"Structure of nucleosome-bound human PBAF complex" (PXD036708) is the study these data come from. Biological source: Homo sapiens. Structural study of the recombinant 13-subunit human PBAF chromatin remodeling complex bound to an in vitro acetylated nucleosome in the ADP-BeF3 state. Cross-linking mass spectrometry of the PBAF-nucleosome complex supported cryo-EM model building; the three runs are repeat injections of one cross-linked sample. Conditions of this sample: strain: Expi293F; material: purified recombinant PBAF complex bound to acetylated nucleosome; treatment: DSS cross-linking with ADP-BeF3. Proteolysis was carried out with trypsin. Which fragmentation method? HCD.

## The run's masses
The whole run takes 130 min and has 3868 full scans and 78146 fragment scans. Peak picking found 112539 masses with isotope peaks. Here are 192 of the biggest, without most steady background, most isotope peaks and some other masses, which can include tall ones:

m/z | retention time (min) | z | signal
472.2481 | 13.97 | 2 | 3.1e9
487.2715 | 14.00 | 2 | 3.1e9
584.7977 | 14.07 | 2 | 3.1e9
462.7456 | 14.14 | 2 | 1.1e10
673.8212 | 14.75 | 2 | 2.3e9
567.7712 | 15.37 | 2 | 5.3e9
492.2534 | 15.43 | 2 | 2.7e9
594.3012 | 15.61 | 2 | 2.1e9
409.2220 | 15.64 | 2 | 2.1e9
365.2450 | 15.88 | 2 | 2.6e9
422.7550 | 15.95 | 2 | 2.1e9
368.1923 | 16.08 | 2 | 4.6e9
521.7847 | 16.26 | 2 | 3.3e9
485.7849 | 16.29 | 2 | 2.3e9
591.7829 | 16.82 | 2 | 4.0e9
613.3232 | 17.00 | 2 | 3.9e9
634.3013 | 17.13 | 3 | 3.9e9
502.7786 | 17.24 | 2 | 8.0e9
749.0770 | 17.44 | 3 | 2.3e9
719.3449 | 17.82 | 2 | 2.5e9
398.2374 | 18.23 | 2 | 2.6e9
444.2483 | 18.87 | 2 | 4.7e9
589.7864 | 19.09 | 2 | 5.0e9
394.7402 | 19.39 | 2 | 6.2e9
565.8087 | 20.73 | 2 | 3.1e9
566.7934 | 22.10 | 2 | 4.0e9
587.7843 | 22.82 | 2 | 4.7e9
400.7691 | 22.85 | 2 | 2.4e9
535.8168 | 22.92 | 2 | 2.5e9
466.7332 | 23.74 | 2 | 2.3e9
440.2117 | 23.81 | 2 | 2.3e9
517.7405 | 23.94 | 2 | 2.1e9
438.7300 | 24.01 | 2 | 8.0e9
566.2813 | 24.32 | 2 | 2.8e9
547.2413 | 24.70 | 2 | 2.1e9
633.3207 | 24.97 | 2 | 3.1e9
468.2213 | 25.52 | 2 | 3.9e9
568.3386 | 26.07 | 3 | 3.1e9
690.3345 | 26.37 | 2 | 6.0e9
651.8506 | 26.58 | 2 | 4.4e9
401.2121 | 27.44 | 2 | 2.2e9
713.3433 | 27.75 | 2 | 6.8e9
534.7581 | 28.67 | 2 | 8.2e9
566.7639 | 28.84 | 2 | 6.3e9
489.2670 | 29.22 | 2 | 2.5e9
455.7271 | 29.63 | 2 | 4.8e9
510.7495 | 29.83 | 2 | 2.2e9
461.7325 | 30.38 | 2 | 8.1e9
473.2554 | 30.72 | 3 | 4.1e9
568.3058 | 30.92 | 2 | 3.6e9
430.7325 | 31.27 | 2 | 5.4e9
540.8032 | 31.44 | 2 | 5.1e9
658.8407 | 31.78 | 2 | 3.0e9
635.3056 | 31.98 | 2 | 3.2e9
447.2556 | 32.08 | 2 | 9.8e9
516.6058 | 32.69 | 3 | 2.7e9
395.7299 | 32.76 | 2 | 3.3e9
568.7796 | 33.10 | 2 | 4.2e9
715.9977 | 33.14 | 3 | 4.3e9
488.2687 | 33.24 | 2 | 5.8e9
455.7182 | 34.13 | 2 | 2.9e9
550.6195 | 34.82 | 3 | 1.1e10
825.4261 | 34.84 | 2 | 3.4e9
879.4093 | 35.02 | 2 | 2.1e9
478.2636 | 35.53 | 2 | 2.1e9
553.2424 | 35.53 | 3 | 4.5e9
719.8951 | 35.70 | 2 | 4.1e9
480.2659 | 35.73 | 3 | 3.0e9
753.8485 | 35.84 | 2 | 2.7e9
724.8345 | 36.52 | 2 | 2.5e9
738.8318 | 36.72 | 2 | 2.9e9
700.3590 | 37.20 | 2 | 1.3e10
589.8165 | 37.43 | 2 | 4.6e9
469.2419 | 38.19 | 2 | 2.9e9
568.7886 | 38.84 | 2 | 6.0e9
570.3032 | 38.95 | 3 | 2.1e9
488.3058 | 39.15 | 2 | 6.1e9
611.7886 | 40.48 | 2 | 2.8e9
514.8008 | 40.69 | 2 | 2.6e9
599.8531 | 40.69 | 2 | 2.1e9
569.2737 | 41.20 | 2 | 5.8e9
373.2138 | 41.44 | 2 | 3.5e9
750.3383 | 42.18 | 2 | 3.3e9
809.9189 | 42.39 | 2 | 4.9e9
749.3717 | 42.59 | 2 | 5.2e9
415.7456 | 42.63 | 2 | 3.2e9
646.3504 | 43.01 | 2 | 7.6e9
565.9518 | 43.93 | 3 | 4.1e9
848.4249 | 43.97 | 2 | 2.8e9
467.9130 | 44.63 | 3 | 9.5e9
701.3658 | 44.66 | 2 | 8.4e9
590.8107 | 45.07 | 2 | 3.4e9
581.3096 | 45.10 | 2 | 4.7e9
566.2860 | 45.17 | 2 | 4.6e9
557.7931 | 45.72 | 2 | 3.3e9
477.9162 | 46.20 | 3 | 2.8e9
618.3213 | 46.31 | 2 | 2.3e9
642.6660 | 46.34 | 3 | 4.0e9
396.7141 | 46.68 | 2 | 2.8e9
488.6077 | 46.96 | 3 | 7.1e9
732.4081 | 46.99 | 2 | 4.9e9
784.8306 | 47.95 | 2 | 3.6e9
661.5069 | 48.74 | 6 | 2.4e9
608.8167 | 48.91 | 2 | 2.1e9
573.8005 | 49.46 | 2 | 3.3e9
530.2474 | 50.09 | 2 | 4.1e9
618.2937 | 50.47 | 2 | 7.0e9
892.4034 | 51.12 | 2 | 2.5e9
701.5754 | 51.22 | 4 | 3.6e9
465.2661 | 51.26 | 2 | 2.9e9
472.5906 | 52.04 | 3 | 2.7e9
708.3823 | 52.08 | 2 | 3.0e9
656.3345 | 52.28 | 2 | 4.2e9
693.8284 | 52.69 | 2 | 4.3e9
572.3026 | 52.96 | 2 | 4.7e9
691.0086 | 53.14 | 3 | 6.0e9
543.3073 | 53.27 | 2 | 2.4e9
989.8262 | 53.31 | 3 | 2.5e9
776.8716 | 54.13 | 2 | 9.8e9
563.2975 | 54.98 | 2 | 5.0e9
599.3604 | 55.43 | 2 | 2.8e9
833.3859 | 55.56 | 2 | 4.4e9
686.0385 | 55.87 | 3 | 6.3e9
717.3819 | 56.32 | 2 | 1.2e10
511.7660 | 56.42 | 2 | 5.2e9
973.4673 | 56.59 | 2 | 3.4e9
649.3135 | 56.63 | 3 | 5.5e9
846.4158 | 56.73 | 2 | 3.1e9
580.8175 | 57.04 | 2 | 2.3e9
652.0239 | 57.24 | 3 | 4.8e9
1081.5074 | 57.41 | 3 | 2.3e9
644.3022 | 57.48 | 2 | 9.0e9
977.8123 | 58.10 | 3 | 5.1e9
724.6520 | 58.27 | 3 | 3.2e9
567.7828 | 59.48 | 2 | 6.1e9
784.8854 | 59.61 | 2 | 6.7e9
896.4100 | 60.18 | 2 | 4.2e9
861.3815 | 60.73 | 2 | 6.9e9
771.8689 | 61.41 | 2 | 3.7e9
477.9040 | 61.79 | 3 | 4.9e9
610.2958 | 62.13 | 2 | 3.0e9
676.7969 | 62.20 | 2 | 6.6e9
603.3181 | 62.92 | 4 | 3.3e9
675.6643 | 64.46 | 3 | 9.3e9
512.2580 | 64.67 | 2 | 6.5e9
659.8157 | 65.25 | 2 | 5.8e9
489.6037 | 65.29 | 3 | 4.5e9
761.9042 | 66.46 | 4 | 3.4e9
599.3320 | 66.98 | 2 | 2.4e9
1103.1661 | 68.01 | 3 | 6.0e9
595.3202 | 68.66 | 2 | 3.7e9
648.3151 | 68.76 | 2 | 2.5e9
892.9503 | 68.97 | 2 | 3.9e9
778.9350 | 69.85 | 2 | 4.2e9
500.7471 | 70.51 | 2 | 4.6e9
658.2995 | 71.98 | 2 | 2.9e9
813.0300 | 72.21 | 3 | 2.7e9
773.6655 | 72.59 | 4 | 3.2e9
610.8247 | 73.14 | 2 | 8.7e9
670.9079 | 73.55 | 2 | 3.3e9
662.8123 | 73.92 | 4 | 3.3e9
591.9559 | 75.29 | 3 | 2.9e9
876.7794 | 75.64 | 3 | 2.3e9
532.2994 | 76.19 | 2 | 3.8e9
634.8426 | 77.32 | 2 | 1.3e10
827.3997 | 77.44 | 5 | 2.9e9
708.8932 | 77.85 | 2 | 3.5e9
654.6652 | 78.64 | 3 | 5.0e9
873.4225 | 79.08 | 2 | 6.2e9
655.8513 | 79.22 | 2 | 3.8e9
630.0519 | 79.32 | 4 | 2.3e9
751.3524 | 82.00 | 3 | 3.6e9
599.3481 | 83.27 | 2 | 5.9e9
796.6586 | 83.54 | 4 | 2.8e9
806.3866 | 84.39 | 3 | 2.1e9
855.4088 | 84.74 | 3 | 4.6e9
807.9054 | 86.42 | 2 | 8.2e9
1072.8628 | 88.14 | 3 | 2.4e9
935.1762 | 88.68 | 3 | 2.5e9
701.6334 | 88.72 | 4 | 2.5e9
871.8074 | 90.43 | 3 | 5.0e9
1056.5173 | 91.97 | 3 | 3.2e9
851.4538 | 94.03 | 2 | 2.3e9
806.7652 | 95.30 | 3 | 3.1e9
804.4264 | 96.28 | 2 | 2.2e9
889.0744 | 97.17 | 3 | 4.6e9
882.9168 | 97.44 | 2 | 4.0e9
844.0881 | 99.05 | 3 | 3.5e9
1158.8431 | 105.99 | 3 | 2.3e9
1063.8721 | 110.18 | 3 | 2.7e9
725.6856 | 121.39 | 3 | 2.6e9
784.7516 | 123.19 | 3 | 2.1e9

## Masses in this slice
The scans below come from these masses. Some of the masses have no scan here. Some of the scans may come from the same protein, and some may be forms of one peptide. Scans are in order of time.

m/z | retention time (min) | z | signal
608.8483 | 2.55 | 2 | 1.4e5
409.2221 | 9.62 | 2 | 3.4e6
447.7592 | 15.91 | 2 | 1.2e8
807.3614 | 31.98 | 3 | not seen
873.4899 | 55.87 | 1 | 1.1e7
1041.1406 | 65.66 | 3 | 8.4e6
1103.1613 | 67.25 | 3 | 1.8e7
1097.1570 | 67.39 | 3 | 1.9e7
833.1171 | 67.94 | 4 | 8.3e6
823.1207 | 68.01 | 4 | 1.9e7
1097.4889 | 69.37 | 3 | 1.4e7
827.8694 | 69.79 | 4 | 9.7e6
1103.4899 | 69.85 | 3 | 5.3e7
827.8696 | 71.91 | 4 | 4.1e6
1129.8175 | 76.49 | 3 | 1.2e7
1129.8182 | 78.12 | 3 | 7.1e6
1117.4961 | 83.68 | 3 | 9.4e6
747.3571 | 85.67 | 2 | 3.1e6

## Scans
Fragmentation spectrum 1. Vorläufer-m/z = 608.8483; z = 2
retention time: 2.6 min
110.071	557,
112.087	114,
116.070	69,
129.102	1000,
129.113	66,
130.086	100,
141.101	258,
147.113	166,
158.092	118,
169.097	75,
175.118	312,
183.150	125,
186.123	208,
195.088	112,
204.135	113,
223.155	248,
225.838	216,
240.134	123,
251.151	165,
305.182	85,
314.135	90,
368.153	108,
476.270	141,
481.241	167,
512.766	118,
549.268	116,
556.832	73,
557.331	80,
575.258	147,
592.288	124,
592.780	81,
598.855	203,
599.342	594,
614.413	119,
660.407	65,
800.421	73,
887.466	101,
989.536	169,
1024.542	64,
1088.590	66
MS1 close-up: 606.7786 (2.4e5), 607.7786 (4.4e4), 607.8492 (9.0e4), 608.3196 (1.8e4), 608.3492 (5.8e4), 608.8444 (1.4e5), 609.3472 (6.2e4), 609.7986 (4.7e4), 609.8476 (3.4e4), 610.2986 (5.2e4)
Candidates:
1) KVEEAAK[Carbamidomethyl]VTGK, 0.35
Interpreted peaks:
* 129.10 = y1-H2O
* 130.09 = y1-NH3
* 147.11 = y1
* 186.12 = y2-H2O
* 204.14 = y2
* 305.18 = y3
* 660.41 = y6
* 989.54 = y9
* 1088.59 = y10

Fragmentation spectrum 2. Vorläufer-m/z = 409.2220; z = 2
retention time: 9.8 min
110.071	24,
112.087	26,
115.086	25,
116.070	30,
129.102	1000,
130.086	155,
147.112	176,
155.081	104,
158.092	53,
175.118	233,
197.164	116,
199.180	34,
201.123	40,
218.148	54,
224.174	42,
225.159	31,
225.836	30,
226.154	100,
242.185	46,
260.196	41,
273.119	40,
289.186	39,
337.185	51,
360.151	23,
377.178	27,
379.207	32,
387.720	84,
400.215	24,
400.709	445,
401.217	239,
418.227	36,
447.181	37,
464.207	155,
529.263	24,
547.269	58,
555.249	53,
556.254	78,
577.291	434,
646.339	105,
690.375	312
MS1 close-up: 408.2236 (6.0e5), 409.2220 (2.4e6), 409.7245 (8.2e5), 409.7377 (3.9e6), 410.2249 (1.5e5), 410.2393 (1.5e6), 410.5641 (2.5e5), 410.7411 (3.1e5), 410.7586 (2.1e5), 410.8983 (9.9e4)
Candidates:
1) [Carbamyl]-KVEEAAK, 0.60
2) K[Carbamyl]VEEAAK, 0.30
The fragments leave the site open.
Interpreted peaks (best match):
* 129.10 = y1-H2O
* 130.09 = y1-NH3
* 147.11 = y1
* 201.12 = y2-NH3
* 218.15 = y2
* 289.19 = y3
* 400.22 = b3
* 400.71 = p-NH3++
* 418.23 = y4
* 529.26 = b4
* 547.27 = y5
* 646.34 = y6

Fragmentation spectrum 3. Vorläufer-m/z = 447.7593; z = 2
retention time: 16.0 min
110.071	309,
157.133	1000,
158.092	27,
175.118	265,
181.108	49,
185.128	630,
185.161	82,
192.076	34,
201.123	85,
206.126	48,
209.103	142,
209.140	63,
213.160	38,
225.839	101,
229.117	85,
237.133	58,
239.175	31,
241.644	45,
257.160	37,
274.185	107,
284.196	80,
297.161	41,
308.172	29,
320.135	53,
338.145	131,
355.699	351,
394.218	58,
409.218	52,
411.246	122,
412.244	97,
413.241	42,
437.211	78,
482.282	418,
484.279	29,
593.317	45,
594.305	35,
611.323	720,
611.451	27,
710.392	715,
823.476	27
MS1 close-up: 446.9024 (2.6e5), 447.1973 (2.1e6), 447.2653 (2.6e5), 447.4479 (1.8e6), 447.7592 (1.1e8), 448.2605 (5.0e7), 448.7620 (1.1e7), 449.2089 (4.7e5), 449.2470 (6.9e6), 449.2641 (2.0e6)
Candidates:
1) ALVEAHVR, 0.99
Interpreted peaks:
* 110.07 = imm(H)
* 157.13 = a2
* 158.09 = y1-NH3
* 175.12 = y1
* 181.11 = int(AH-CO)
* 185.13 = b2
* 201.12 = int(VE-CO)
* 209.10 = int(AH)
* 209.14 = int(HV-CO)
* 213.16 = int(LV)
* 229.12 = int(VE)
* 237.13 = int(HV)
* 241.64 = y4++
* 257.16 = y2-NH3
* 274.19 = y2
* 284.20 = b3
* 297.16 = y5-H2O++
* 308.17 = int(AHV)
* 320.14 = int(EAH-H2O)
* 338.15 = int(EAH)
* 355.70 = y6++
* 394.22 = y3-NH3
* 411.25 = y3
* 412.24 = y7++
* 413.24 = b4
* 437.21 = int(VEAH)
* 482.28 = y4
* 484.28 = b5
* 593.32 = y5-H2O
* 611.32 = y5
* 710.39 = y6
* 823.48 = y7

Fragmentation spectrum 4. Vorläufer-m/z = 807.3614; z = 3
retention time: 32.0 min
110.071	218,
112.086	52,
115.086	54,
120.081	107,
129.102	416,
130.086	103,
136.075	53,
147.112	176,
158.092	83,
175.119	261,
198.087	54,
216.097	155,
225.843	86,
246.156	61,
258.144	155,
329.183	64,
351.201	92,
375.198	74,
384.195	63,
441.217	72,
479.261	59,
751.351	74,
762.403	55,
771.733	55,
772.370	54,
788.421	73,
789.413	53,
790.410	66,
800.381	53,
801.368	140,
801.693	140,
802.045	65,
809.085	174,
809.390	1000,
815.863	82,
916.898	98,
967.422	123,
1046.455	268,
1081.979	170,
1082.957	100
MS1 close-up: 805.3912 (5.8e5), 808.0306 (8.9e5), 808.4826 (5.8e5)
Candidates:
1) SGIAGTTSDEPERIEESGNDEAR, 0.90
Interpreted peaks:
* 112.09 = imm(R-NH3)
* 158.09 = y1-NH3
* 175.12 = y1
* 246.16 = y2
* 258.14 = b3
* 329.18 = b4
* 375.20 = y3
* 751.35 = y13++
* 772.37 = b15++
* 801.37 = p-H2O+++
* 801.69 = p-NH3+++
* 815.86 = y14++
* 916.90 = y16++
* 967.42 = y17++
* 1046.46 = y19++
* 1081.98 = y20++

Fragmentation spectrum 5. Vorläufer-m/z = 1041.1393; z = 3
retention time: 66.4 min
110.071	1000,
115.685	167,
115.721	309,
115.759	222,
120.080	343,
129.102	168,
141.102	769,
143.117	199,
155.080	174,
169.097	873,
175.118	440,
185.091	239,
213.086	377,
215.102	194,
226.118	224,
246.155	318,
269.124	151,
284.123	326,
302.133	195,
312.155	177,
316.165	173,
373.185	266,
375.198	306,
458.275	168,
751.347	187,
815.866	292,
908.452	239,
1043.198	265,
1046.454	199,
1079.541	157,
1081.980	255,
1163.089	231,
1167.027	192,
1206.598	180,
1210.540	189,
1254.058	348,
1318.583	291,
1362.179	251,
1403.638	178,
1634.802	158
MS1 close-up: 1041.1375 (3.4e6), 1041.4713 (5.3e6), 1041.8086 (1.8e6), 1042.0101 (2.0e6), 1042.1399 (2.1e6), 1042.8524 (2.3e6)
Relative to scan 4, the neutral mass is about 701.33 Da heavier. Recurring here: scan 4's y1, y2, y3, y13++, y14++, y19++ and y20++.
Candidates:
1) PAFGLESSGIAGTTSDEPERIEESGNDEAR, 0.90
Interpreted peaks:
* 120.08 = imm(F)
* 141.10 = a2
* 169.10 = b2
* 175.12 = y1
* 246.16 = y2
* 316.17 = b3
* 373.19 = b4
* 375.20 = y3
* 751.35 = y13++
* 815.87 = y14++
* 1046.45 = y19++
* 1081.98 = y20++
* 1167.03 = y22++
* 1210.54 = y23++
* 1254.06 = y24++
* 1318.58 = y25++
* 1403.64 = y27++

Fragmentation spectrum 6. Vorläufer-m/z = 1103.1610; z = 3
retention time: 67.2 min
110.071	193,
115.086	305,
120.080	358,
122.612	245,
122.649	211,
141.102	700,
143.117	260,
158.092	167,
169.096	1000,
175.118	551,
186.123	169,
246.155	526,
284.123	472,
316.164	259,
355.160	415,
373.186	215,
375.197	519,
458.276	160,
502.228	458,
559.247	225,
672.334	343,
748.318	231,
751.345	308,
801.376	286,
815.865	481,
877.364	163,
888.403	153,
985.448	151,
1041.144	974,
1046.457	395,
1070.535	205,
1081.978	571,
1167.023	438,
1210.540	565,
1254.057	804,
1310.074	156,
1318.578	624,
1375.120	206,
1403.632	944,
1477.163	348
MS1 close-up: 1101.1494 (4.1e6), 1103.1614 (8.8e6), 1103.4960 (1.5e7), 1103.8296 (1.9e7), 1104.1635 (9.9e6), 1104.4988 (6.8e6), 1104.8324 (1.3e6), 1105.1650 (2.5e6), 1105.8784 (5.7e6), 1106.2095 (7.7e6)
Against scan 5, this peptide measures about 186.07 Da heavier. The peaks in common include scan 5's y14++, y19++, y20++, y22++, y23++, y24++, y25++ and y27++. Shifted by that mass: that scan's b2 to 355.16 (b4 here), b3 to 502.23 (b5 here), b4 to 559.25 (b6 here).
Candidates:
1) ADPAFGLESSGIAGTTSDEPERIEESGNDEAR, 0.98
Interpreted peaks:
* 120.08 = imm(F)
* 141.10 = int(PA-CO)
* 158.09 = y1-NH3
* 169.10 = int(PA)
* 175.12 = y1
* 246.16 = y2
* 284.12 = b3
* 316.16 = int(PAF)
* 355.16 = b4
* 373.19 = int(PAFG)
* 375.20 = y3
* 502.23 = b5
* 559.25 = b6
* 672.33 = b7
* 748.32 = y7
* 751.35 = y13++
* 801.38 = b8
* 815.87 = y14++
* 877.36 = y8
* 888.40 = b9
* 1041.14 = y30+++
* 1046.46 = y19++
* 1081.98 = y20++
* 1167.02 = y22++
* 1210.54 = y23++
* 1254.06 = y24++
* 1310.07 = y25-NH3++
* 1318.58 = y25++
* 1375.12 = y26++
* 1403.63 = y27++
* 1477.16 = y28++

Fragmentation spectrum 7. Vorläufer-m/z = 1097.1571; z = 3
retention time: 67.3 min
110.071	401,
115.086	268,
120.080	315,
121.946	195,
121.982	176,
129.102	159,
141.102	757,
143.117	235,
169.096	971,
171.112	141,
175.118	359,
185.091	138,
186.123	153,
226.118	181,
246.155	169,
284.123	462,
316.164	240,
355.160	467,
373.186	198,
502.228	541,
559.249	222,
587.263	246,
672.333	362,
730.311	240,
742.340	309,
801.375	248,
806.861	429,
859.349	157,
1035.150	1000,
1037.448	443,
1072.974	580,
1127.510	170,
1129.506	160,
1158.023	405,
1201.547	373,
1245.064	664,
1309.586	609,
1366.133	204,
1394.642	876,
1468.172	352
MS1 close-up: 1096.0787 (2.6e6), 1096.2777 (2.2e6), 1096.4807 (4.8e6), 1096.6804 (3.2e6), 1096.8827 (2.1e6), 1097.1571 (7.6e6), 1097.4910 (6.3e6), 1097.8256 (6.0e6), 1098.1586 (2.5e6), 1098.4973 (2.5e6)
Candidates:
1) ADPAFGLESSGIAGTTSDEPERIEESGND[Dehydrated]EAR, 0.40
2) ADPAFGLESSGIAGTTSDEPERIEES[Dehydrated]GNDEAR, 0.30
3) ADPAFGLESSGIAGTTSDEPERIEESGNDE[Dehydrated]AR, 0.15
The fragments leave the site open.
Interpreted peaks (best match):
* 120.08 = imm(F)
* 141.10 = int(PA-CO)
* 143.12 = int(GL-CO)
* 169.10 = int(PA)
* 171.11 = int(GL)
* 175.12 = y1
* 246.16 = y2
* 284.12 = b3
* 316.16 = int(PAF)
* 355.16 = b4
* 373.19 = int(PAFG)
* 502.23 = b5
* 559.25 = b6
* 672.33 = b7
* 730.31 = y7
* 742.34 = y13++
* 801.38 = b8
* 806.86 = y14++
* 859.35 = y8
* 1037.45 = y19++
* 1072.97 = y20++
* 1129.51 = y21++
* 1158.02 = y22++
* 1201.55 = y23++
* 1245.06 = y24++
* 1309.59 = y25++
* 1468.17 = y28++

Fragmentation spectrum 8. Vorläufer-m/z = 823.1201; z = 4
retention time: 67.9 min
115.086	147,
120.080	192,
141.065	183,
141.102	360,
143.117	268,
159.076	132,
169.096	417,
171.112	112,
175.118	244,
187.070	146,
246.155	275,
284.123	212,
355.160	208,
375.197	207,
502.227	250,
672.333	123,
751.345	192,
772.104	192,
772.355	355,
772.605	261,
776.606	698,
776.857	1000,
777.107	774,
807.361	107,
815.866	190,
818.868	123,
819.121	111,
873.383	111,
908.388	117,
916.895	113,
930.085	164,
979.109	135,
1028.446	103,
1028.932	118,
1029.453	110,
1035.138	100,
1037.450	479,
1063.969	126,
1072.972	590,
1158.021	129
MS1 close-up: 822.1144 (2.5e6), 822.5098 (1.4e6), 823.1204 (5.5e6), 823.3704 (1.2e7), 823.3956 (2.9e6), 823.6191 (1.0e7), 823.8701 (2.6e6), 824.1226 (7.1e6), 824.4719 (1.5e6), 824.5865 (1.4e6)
Candidates:
1) ADPAFGLESSGIAGTT[Dehydrated]SDEPERIEESGNDEAR, 0.20
2) ADPAFGLESSGIAGT[Dehydrated]TSDEPERIEESGNDEAR, 0.20
The fragments leave the site open.
Interpreted peaks (best match):
* 120.08 = imm(F)
* 141.10 = int(PA-CO)
* 143.12 = int(GL-CO)
* 159.08 = a2
* 169.10 = int(PA)
* 171.11 = int(GL)
* 175.12 = y1
* 187.07 = b2
* 246.16 = y2
* 284.12 = b3
* 355.16 = b4
* 375.20 = y3
* 502.23 = b5
* 672.33 = b7
* 751.35 = y13++
* 772.36 = y22+++
* 776.61 = y30++++
* 776.86 = y30++++ isotope
* 777.11 = y30++++ 2nd isotope
* 807.36 = y14-NH3++
* 815.87 = y14++
* 818.87 = p-NH3++++
* 819.12 = p-NH3++++ isotope
* 873.38 = y15++
* 908.39 = y16-NH3++
* 916.90 = y16++
* 930.09 = y27+++
* 979.11 = y28+++
* 1028.45 = y19-H2O++
* 1028.93 = y19-NH3++
* 1035.14 = y30+++
* 1037.45 = y19++
* 1063.97 = y20-H2O++
* 1072.97 = y20++
* 1158.02 = y22++

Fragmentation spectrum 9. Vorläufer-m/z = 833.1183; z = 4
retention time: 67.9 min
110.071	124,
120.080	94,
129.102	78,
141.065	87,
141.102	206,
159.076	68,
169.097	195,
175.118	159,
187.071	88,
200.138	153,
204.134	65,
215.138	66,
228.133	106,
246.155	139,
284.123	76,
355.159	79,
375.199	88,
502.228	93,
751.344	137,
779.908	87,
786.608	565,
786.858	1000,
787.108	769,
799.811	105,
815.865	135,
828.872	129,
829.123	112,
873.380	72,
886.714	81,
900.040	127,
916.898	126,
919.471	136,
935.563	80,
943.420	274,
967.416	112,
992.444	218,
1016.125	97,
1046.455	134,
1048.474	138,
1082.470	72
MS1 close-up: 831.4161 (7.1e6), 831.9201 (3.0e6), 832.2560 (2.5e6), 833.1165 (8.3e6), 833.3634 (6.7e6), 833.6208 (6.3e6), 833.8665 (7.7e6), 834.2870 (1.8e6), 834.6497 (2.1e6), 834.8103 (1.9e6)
Candidates:
1) ADPAFGLESSGIAGTTSDEPERIEESGNDEAR with a sodium ion in place of a proton (+21.982 Da) (unlocalised), 0.40
Interpreted peaks:
* 120.08 = imm(F)
* 159.08 = a2
* 175.12 = y1
* 187.07 = b2
* 246.16 = y2
* 284.12 = b3
* 355.16 = b4
* 375.20 = y3
* 502.23 = b5
* 751.34 = y13++
* 786.61 = y30++++
* 786.86 = y30++++ isotope
* 787.11 = y30++++ 2nd isotope
* 815.87 = y14++
* 828.87 = p-NH3++++
* 829.12 = p-NH3++++ isotope
* 873.38 = y15++
* 886.71 = y25+++
* 916.90 = y16++
* 943.42 = y27+++
* 967.42 = y17++
* 992.44 = y28+++
* 1016.13 = y29+++
* 1046.46 = y19++
* 1048.47 = y30+++

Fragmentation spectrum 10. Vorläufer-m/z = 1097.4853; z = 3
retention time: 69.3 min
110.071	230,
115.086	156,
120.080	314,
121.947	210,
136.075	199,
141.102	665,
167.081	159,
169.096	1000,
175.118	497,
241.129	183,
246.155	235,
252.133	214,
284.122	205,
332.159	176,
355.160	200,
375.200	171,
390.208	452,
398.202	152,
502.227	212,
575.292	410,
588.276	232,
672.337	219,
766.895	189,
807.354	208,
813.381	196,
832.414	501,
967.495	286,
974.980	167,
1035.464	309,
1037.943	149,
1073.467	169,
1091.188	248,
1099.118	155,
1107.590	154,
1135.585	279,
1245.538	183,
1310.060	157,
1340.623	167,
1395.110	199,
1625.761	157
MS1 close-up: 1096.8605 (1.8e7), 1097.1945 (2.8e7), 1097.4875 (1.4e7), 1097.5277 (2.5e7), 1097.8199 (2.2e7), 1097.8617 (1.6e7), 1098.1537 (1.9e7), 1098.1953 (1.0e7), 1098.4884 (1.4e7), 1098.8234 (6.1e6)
Candidates:
1) ADPAFGLESSGIAGTTSDEPERIEESGN[Ammonia-loss]DEAR, 0.30
Interpreted peaks:
* 120.08 = imm(F)
* 175.12 = y1
* 246.16 = y2
* 284.12 = b3
* 355.16 = b4
* 375.20 = y3
* 502.23 = b5
* 672.34 = b7
* 807.35 = y14++
* 1035.46 = y30+++
* 1037.94 = y19++
* 1073.47 = y20++
* 1245.54 = y24++
* 1310.06 = y25++
* 1395.11 = y27++

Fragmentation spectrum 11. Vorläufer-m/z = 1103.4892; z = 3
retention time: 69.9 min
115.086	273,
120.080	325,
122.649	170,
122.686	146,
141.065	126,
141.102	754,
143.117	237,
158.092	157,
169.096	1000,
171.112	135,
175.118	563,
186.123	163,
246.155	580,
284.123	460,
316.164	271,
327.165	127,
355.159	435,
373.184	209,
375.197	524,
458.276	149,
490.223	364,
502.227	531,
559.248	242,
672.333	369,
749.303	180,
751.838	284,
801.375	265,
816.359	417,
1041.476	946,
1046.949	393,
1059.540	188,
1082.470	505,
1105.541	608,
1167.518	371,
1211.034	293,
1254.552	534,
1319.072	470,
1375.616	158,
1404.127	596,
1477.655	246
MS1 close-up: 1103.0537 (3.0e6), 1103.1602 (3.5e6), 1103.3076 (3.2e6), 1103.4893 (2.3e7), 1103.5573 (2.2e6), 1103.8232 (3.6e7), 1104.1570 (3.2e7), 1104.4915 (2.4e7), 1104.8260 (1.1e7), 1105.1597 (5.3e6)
Compared with scan 6, the neutral mass is about 0.98 Da heavier. Recurring here: scan 6's b4, b5, b6, b7, b8, y1, y2 and y3. Shifted by that mass, divided by the ion's charge: scan 6's y7 to 749.30, y13++ to 751.84, y14++ to 816.36, y19++ to 1046.95, y20++ to 1082.47.
Candidates:
1) ADPAFGLESSGIAGTTSDEPERIEESGN[Deamidated]DEAR, 0.98
Interpreted peaks:
* 120.08 = imm(F)
* 141.10 = int(PA-CO)
* 143.12 = int(GL-CO)
* 158.09 = y1-NH3
* 169.10 = int(PA)
* 171.11 = int(GL)
* 175.12 = y1
* 246.16 = y2
* 284.12 = b3
* 316.16 = int(PAF)
* 327.17 = a4
* 355.16 = b4
* 373.18 = int(PAFG)
* 375.20 = y3
* 490.22 = y4
* 502.23 = b5
* 559.25 = b6
* 672.33 = b7
* 749.30 = y7
* 751.84 = y13++
* 801.38 = b8
* 816.36 = y14++
* 1041.48 = y30+++
* 1046.95 = y19++
* 1082.47 = y20++
* 1167.52 = y22++
* 1211.03 = y23++
* 1254.55 = y24++
* 1319.07 = y25++
* 1375.62 = y26++
* 1404.13 = y27++
* 1477.66 = y28++

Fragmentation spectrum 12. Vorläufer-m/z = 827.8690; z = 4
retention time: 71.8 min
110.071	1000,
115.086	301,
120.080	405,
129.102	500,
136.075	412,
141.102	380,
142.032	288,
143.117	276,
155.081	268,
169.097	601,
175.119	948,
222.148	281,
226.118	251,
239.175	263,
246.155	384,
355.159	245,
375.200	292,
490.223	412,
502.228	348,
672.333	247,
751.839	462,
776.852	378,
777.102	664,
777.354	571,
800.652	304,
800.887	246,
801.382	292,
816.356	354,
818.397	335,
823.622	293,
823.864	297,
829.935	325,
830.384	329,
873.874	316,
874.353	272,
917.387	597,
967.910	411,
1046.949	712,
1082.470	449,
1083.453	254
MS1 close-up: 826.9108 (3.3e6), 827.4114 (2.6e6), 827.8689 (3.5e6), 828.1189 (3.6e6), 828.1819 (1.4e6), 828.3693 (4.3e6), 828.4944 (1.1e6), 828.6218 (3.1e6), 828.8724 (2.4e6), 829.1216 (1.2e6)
The same neutral mass as scan 11, in a different charge state, but 2 min later. Recurring here: that scan's y1, y2, y3, y4, y13++, y14++, y19++ and y20++.
Candidates:
1) ADPAFGLESSGIAGTTSDEPERIEESGN[Deamidated]DEAR, 0.85
Interpreted peaks:
* 120.08 = imm(F)
* 141.10 = int(PA-CO)
* 169.10 = int(PA)
* 175.12 = y1
* 246.16 = y2
* 355.16 = b4
* 375.20 = y3
* 490.22 = y4
* 502.23 = b5
* 672.33 = b7
* 751.84 = y13++
* 801.38 = b8
* 816.36 = y14++
* 823.62 = p-NH3++++
* 873.87 = y15++
* 917.39 = y16++
* 967.91 = y17++
* 1046.95 = y19++
* 1082.47 = y20++

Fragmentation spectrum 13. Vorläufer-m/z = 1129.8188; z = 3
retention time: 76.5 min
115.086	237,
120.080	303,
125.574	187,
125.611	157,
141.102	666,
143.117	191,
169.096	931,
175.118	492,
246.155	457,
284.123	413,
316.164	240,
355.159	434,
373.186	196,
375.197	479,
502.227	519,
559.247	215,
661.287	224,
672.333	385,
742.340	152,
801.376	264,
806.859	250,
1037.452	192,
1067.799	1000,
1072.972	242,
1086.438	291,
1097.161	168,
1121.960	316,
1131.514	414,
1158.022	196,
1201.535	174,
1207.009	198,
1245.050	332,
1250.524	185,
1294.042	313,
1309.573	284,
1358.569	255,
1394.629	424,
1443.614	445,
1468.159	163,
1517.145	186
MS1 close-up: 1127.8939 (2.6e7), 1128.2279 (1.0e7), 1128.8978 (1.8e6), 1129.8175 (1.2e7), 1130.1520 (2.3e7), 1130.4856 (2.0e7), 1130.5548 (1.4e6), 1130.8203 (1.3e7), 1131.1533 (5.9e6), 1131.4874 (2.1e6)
Against scan 6, the neutral mass is about 79.97 Da heavier. The peaks in common include that scan's b4, b5, b6, b7, b8, y1, y2 and y3. Shifted by that mass, divided by the ion's charge: that scan's y19++ to 1086.44, y20++ to 1121.96, y22++ to 1207.01, y23++ to 1250.52, y24++ to 1294.04.
Candidates:
1) ADPAFGLESSGIAGTTSDEPERIEES[Phospho]GNDEAR, 0.95
Interpreted peaks:
* 120.08 = imm(F)
* 141.10 = int(PA-CO)
* 169.10 = int(PA)
* 175.12 = y1
* 246.16 = y2
* 284.12 = b3
* 316.16 = int(PAF)
* 355.16 = b4
* 373.19 = int(PAFG)
* 375.20 = y3
* 502.23 = b5
* 559.25 = b6
* 661.29 = y6
* 672.33 = b7
* 742.34 = y13-H3PO4++
* 801.38 = b8
* 806.86 = y14-H3PO4++
* 1037.45 = y19-H3PO4++
* 1067.80 = y30+++
* 1072.97 = y20-H3PO4++
* 1086.44 = y19++
* 1097.16 = p-H3PO4+++
* 1121.96 = y20++
* 1158.02 = y22-H3PO4++
* 1201.54 = y23-H3PO4++
* 1207.01 = y22++
* 1245.05 = y24-H3PO4++
* 1250.52 = y23++
* 1294.04 = y24++
* 1309.57 = y25-H3PO4++
* 1358.57 = y25++
* 1394.63 = y27-H3PO4++
* 1443.61 = y27++
* 1468.16 = y28-H3PO4++
* 1517.15 = y28++

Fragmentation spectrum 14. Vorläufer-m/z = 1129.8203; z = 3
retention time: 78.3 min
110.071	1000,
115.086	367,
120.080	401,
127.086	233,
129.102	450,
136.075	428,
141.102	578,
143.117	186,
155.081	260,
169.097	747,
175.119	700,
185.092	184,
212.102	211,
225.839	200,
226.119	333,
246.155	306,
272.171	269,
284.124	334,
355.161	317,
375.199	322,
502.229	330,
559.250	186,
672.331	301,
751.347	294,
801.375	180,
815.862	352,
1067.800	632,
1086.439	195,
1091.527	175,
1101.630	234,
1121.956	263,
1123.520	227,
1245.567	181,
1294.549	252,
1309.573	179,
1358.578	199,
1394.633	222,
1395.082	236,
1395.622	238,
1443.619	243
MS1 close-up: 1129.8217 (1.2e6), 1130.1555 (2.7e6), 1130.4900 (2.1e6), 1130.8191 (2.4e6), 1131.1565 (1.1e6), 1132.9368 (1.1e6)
Same precursor as scan 13, but 2 min later. A modification may sit on another residue here, which would move the fragments between the two sites. Shared peaks include scan 13's b8, y1, y2, y3, y19++, y20++, y27++ and y30+++.
Candidates:
1) ADPAFGLESSGIAGTTS[Phospho]DEPERIEESGNDEAR, 0.55
2) ADPAFGLESSGIAGTT[Phospho]SDEPERIEESGNDEAR, 0.15
3) ADPAFGLESSGIAGT[Phospho]TSDEPERIEESGNDEAR, 0.15
4) ADPAFGLESSGIAGTTSDEPERIEES[Phospho]GNDEAR, 0.05
The fragments leave the site open.
Interpreted peaks (best match):
* 120.08 = imm(F)
* 141.10 = int(PA-CO)
* 169.10 = int(PA)
* 175.12 = y1
* 246.16 = y2
* 284.12 = b3
* 355.16 = b4
* 375.20 = y3
* 502.23 = b5
* 559.25 = b6
* 672.33 = b7
* 751.35 = y13++
* 801.38 = b8
* 815.86 = y14++
* 1067.80 = y30+++
* 1086.44 = y19++
* 1121.96 = y20++
* 1309.57 = y25-H3PO4++
* 1394.63 = y27-H3PO4++
* 1443.62 = y27++

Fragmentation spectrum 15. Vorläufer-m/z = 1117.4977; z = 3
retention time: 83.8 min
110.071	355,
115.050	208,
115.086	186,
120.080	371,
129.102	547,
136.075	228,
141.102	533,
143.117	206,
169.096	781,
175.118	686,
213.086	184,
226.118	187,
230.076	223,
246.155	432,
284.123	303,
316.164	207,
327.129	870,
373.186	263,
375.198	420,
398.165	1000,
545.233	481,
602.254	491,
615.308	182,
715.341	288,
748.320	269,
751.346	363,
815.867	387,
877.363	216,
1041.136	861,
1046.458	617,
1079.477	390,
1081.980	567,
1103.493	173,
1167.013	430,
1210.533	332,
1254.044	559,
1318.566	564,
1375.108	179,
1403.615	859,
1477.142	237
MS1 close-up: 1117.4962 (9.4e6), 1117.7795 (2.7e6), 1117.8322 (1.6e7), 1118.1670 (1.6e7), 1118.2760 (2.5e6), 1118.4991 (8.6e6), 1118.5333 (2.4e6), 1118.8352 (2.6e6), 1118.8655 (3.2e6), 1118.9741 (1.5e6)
Relative to scan 6, the neutral mass is about 43.01 Da heavier. Recurring here: that scan's y20++, y22++, y23++, y24++, y25++, y26++, y27++ and y30+++. Moved by the same mass: that scan's b3 to 327.13, b4 to 398.17, b5 to 545.23, b6 to 602.25, b7 to 715.34.
Candidates:
1) [Carbamyl]-ADPAFGLESSGIAGTTSDEPERIEESGNDEAR, 0.90
Interpreted peaks:
* 115.05 = b1
* 120.08 = imm(F)
* 141.10 = int(PA-CO)
* 169.10 = int(PA)
* 175.12 = y1
* 213.09 = int(DP)
* 230.08 = b2
* 246.16 = y2
* 284.12 = int(DPA)
* 316.16 = int(PAF)
* 327.13 = b3
* 373.19 = int(PAFG)
* 375.20 = y3
* 398.17 = b4
* 545.23 = b5
* 602.25 = b6
* 615.31 = int(PAFGLE)
* 715.34 = b7
* 748.32 = y7
* 751.35 = y13++
* 815.87 = y14++
* 877.36 = y8
* 1041.14 = y30+++
* 1046.46 = y19++
* 1079.48 = y31+++
* 1081.98 = y20++
* 1167.01 = y22++
* 1210.53 = y23++
* 1254.04 = y24++
* 1318.57 = y25++
* 1375.11 = y26++
* 1403.62 = y27++

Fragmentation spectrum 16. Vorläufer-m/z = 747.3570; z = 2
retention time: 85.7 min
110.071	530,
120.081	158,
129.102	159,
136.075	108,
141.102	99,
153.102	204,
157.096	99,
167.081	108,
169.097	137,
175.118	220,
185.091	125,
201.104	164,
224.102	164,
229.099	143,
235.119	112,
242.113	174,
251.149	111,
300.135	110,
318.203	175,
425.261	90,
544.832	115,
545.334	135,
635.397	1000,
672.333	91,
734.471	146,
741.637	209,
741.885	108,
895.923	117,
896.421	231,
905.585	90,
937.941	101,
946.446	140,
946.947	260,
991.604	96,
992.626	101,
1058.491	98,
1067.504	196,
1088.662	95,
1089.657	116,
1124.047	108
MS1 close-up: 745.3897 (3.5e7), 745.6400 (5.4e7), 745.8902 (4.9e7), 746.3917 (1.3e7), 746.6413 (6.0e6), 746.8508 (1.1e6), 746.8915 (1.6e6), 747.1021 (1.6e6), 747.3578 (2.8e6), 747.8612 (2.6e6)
Candidates:
1) ADPAFGLESSGIAGTT, 0.60
Interpreted peaks:
* 120.08 = imm(F)
* 672.33 = b7

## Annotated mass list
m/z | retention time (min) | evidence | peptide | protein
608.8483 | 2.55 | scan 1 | KVEEAAK[Carbamidomethyl]VTGK (only a guess) | SMARCC2, if the peptide is right
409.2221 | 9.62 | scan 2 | [Carbamyl]-KVEEAAK (site uncertain) | SMARCC2
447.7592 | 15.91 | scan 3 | ALVEAHVR | SMARCC2
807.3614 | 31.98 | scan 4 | SGIAGTTSDEPERIEESGNDEAR | SMARCC2
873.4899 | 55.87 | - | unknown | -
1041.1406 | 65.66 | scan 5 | PAFGLESSGIAGTTSDEPERIEESGNDEAR | SMARCC2
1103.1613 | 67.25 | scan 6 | ADPAFGLESSGIAGTTSDEPERIEESGNDEAR | SMARCC2
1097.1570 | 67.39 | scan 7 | ADPAFGLESSGIAGTTSDEPERIEESGND[Dehydrated]EAR (site uncertain) | SMARCC2
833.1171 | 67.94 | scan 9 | ADPAFGLESSGIAGTTSDEPERIEESGNDEAR and a sodium ion in place of a proton (+21.982 Da), position not fixed by the fragments (only a guess) | SMARCC2, if the peptide is right
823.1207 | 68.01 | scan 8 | ADPAFGLESSGIAGTT[Dehydrated]SDEPERIEESGNDEAR (only a guess) | SMARCC2, if the peptide is right
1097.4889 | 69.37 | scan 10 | ADPAFGLESSGIAGTTSDEPERIEESGN[Ammonia-loss]DEAR (only a guess) | SMARCC2, if the peptide is right
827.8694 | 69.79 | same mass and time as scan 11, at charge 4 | ADPAFGLESSGIAGTTSDEPERIEESGN[Deamidated]DEAR | SMARCC2
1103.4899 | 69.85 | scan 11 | ADPAFGLESSGIAGTTSDEPERIEESGN[Deamidated]DEAR | SMARCC2
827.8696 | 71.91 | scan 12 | ADPAFGLESSGIAGTTSDEPERIEESGN[Deamidated]DEAR | SMARCC2
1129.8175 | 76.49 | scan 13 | ADPAFGLESSGIAGTTSDEPERIEES[Phospho]GNDEAR | SMARCC2
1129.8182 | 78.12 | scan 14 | ADPAFGLESSGIAGTTS[Phospho]DEPERIEESGNDEAR (site uncertain) | SMARCC2
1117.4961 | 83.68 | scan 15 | [Carbamyl]-ADPAFGLESSGIAGTTSDEPERIEESGNDEAR | SMARCC2
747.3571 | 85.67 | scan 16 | ADPAFGLESSGIAGTT (uncertain) | SMARCC2, if the peptide is right

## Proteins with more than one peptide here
- Scans 2, 3, 4, 5, 6, 7, 11, 12, 13, 14 and 15: 5 peptides of SWI/SNF complex subunit SMARCC2 (SMARCC2, Q8TAQ2). These scans cover residues 710-724 and 729-760 of its 1214 residues. Scans 1, 8, 9, 10 and 16 may belong here too.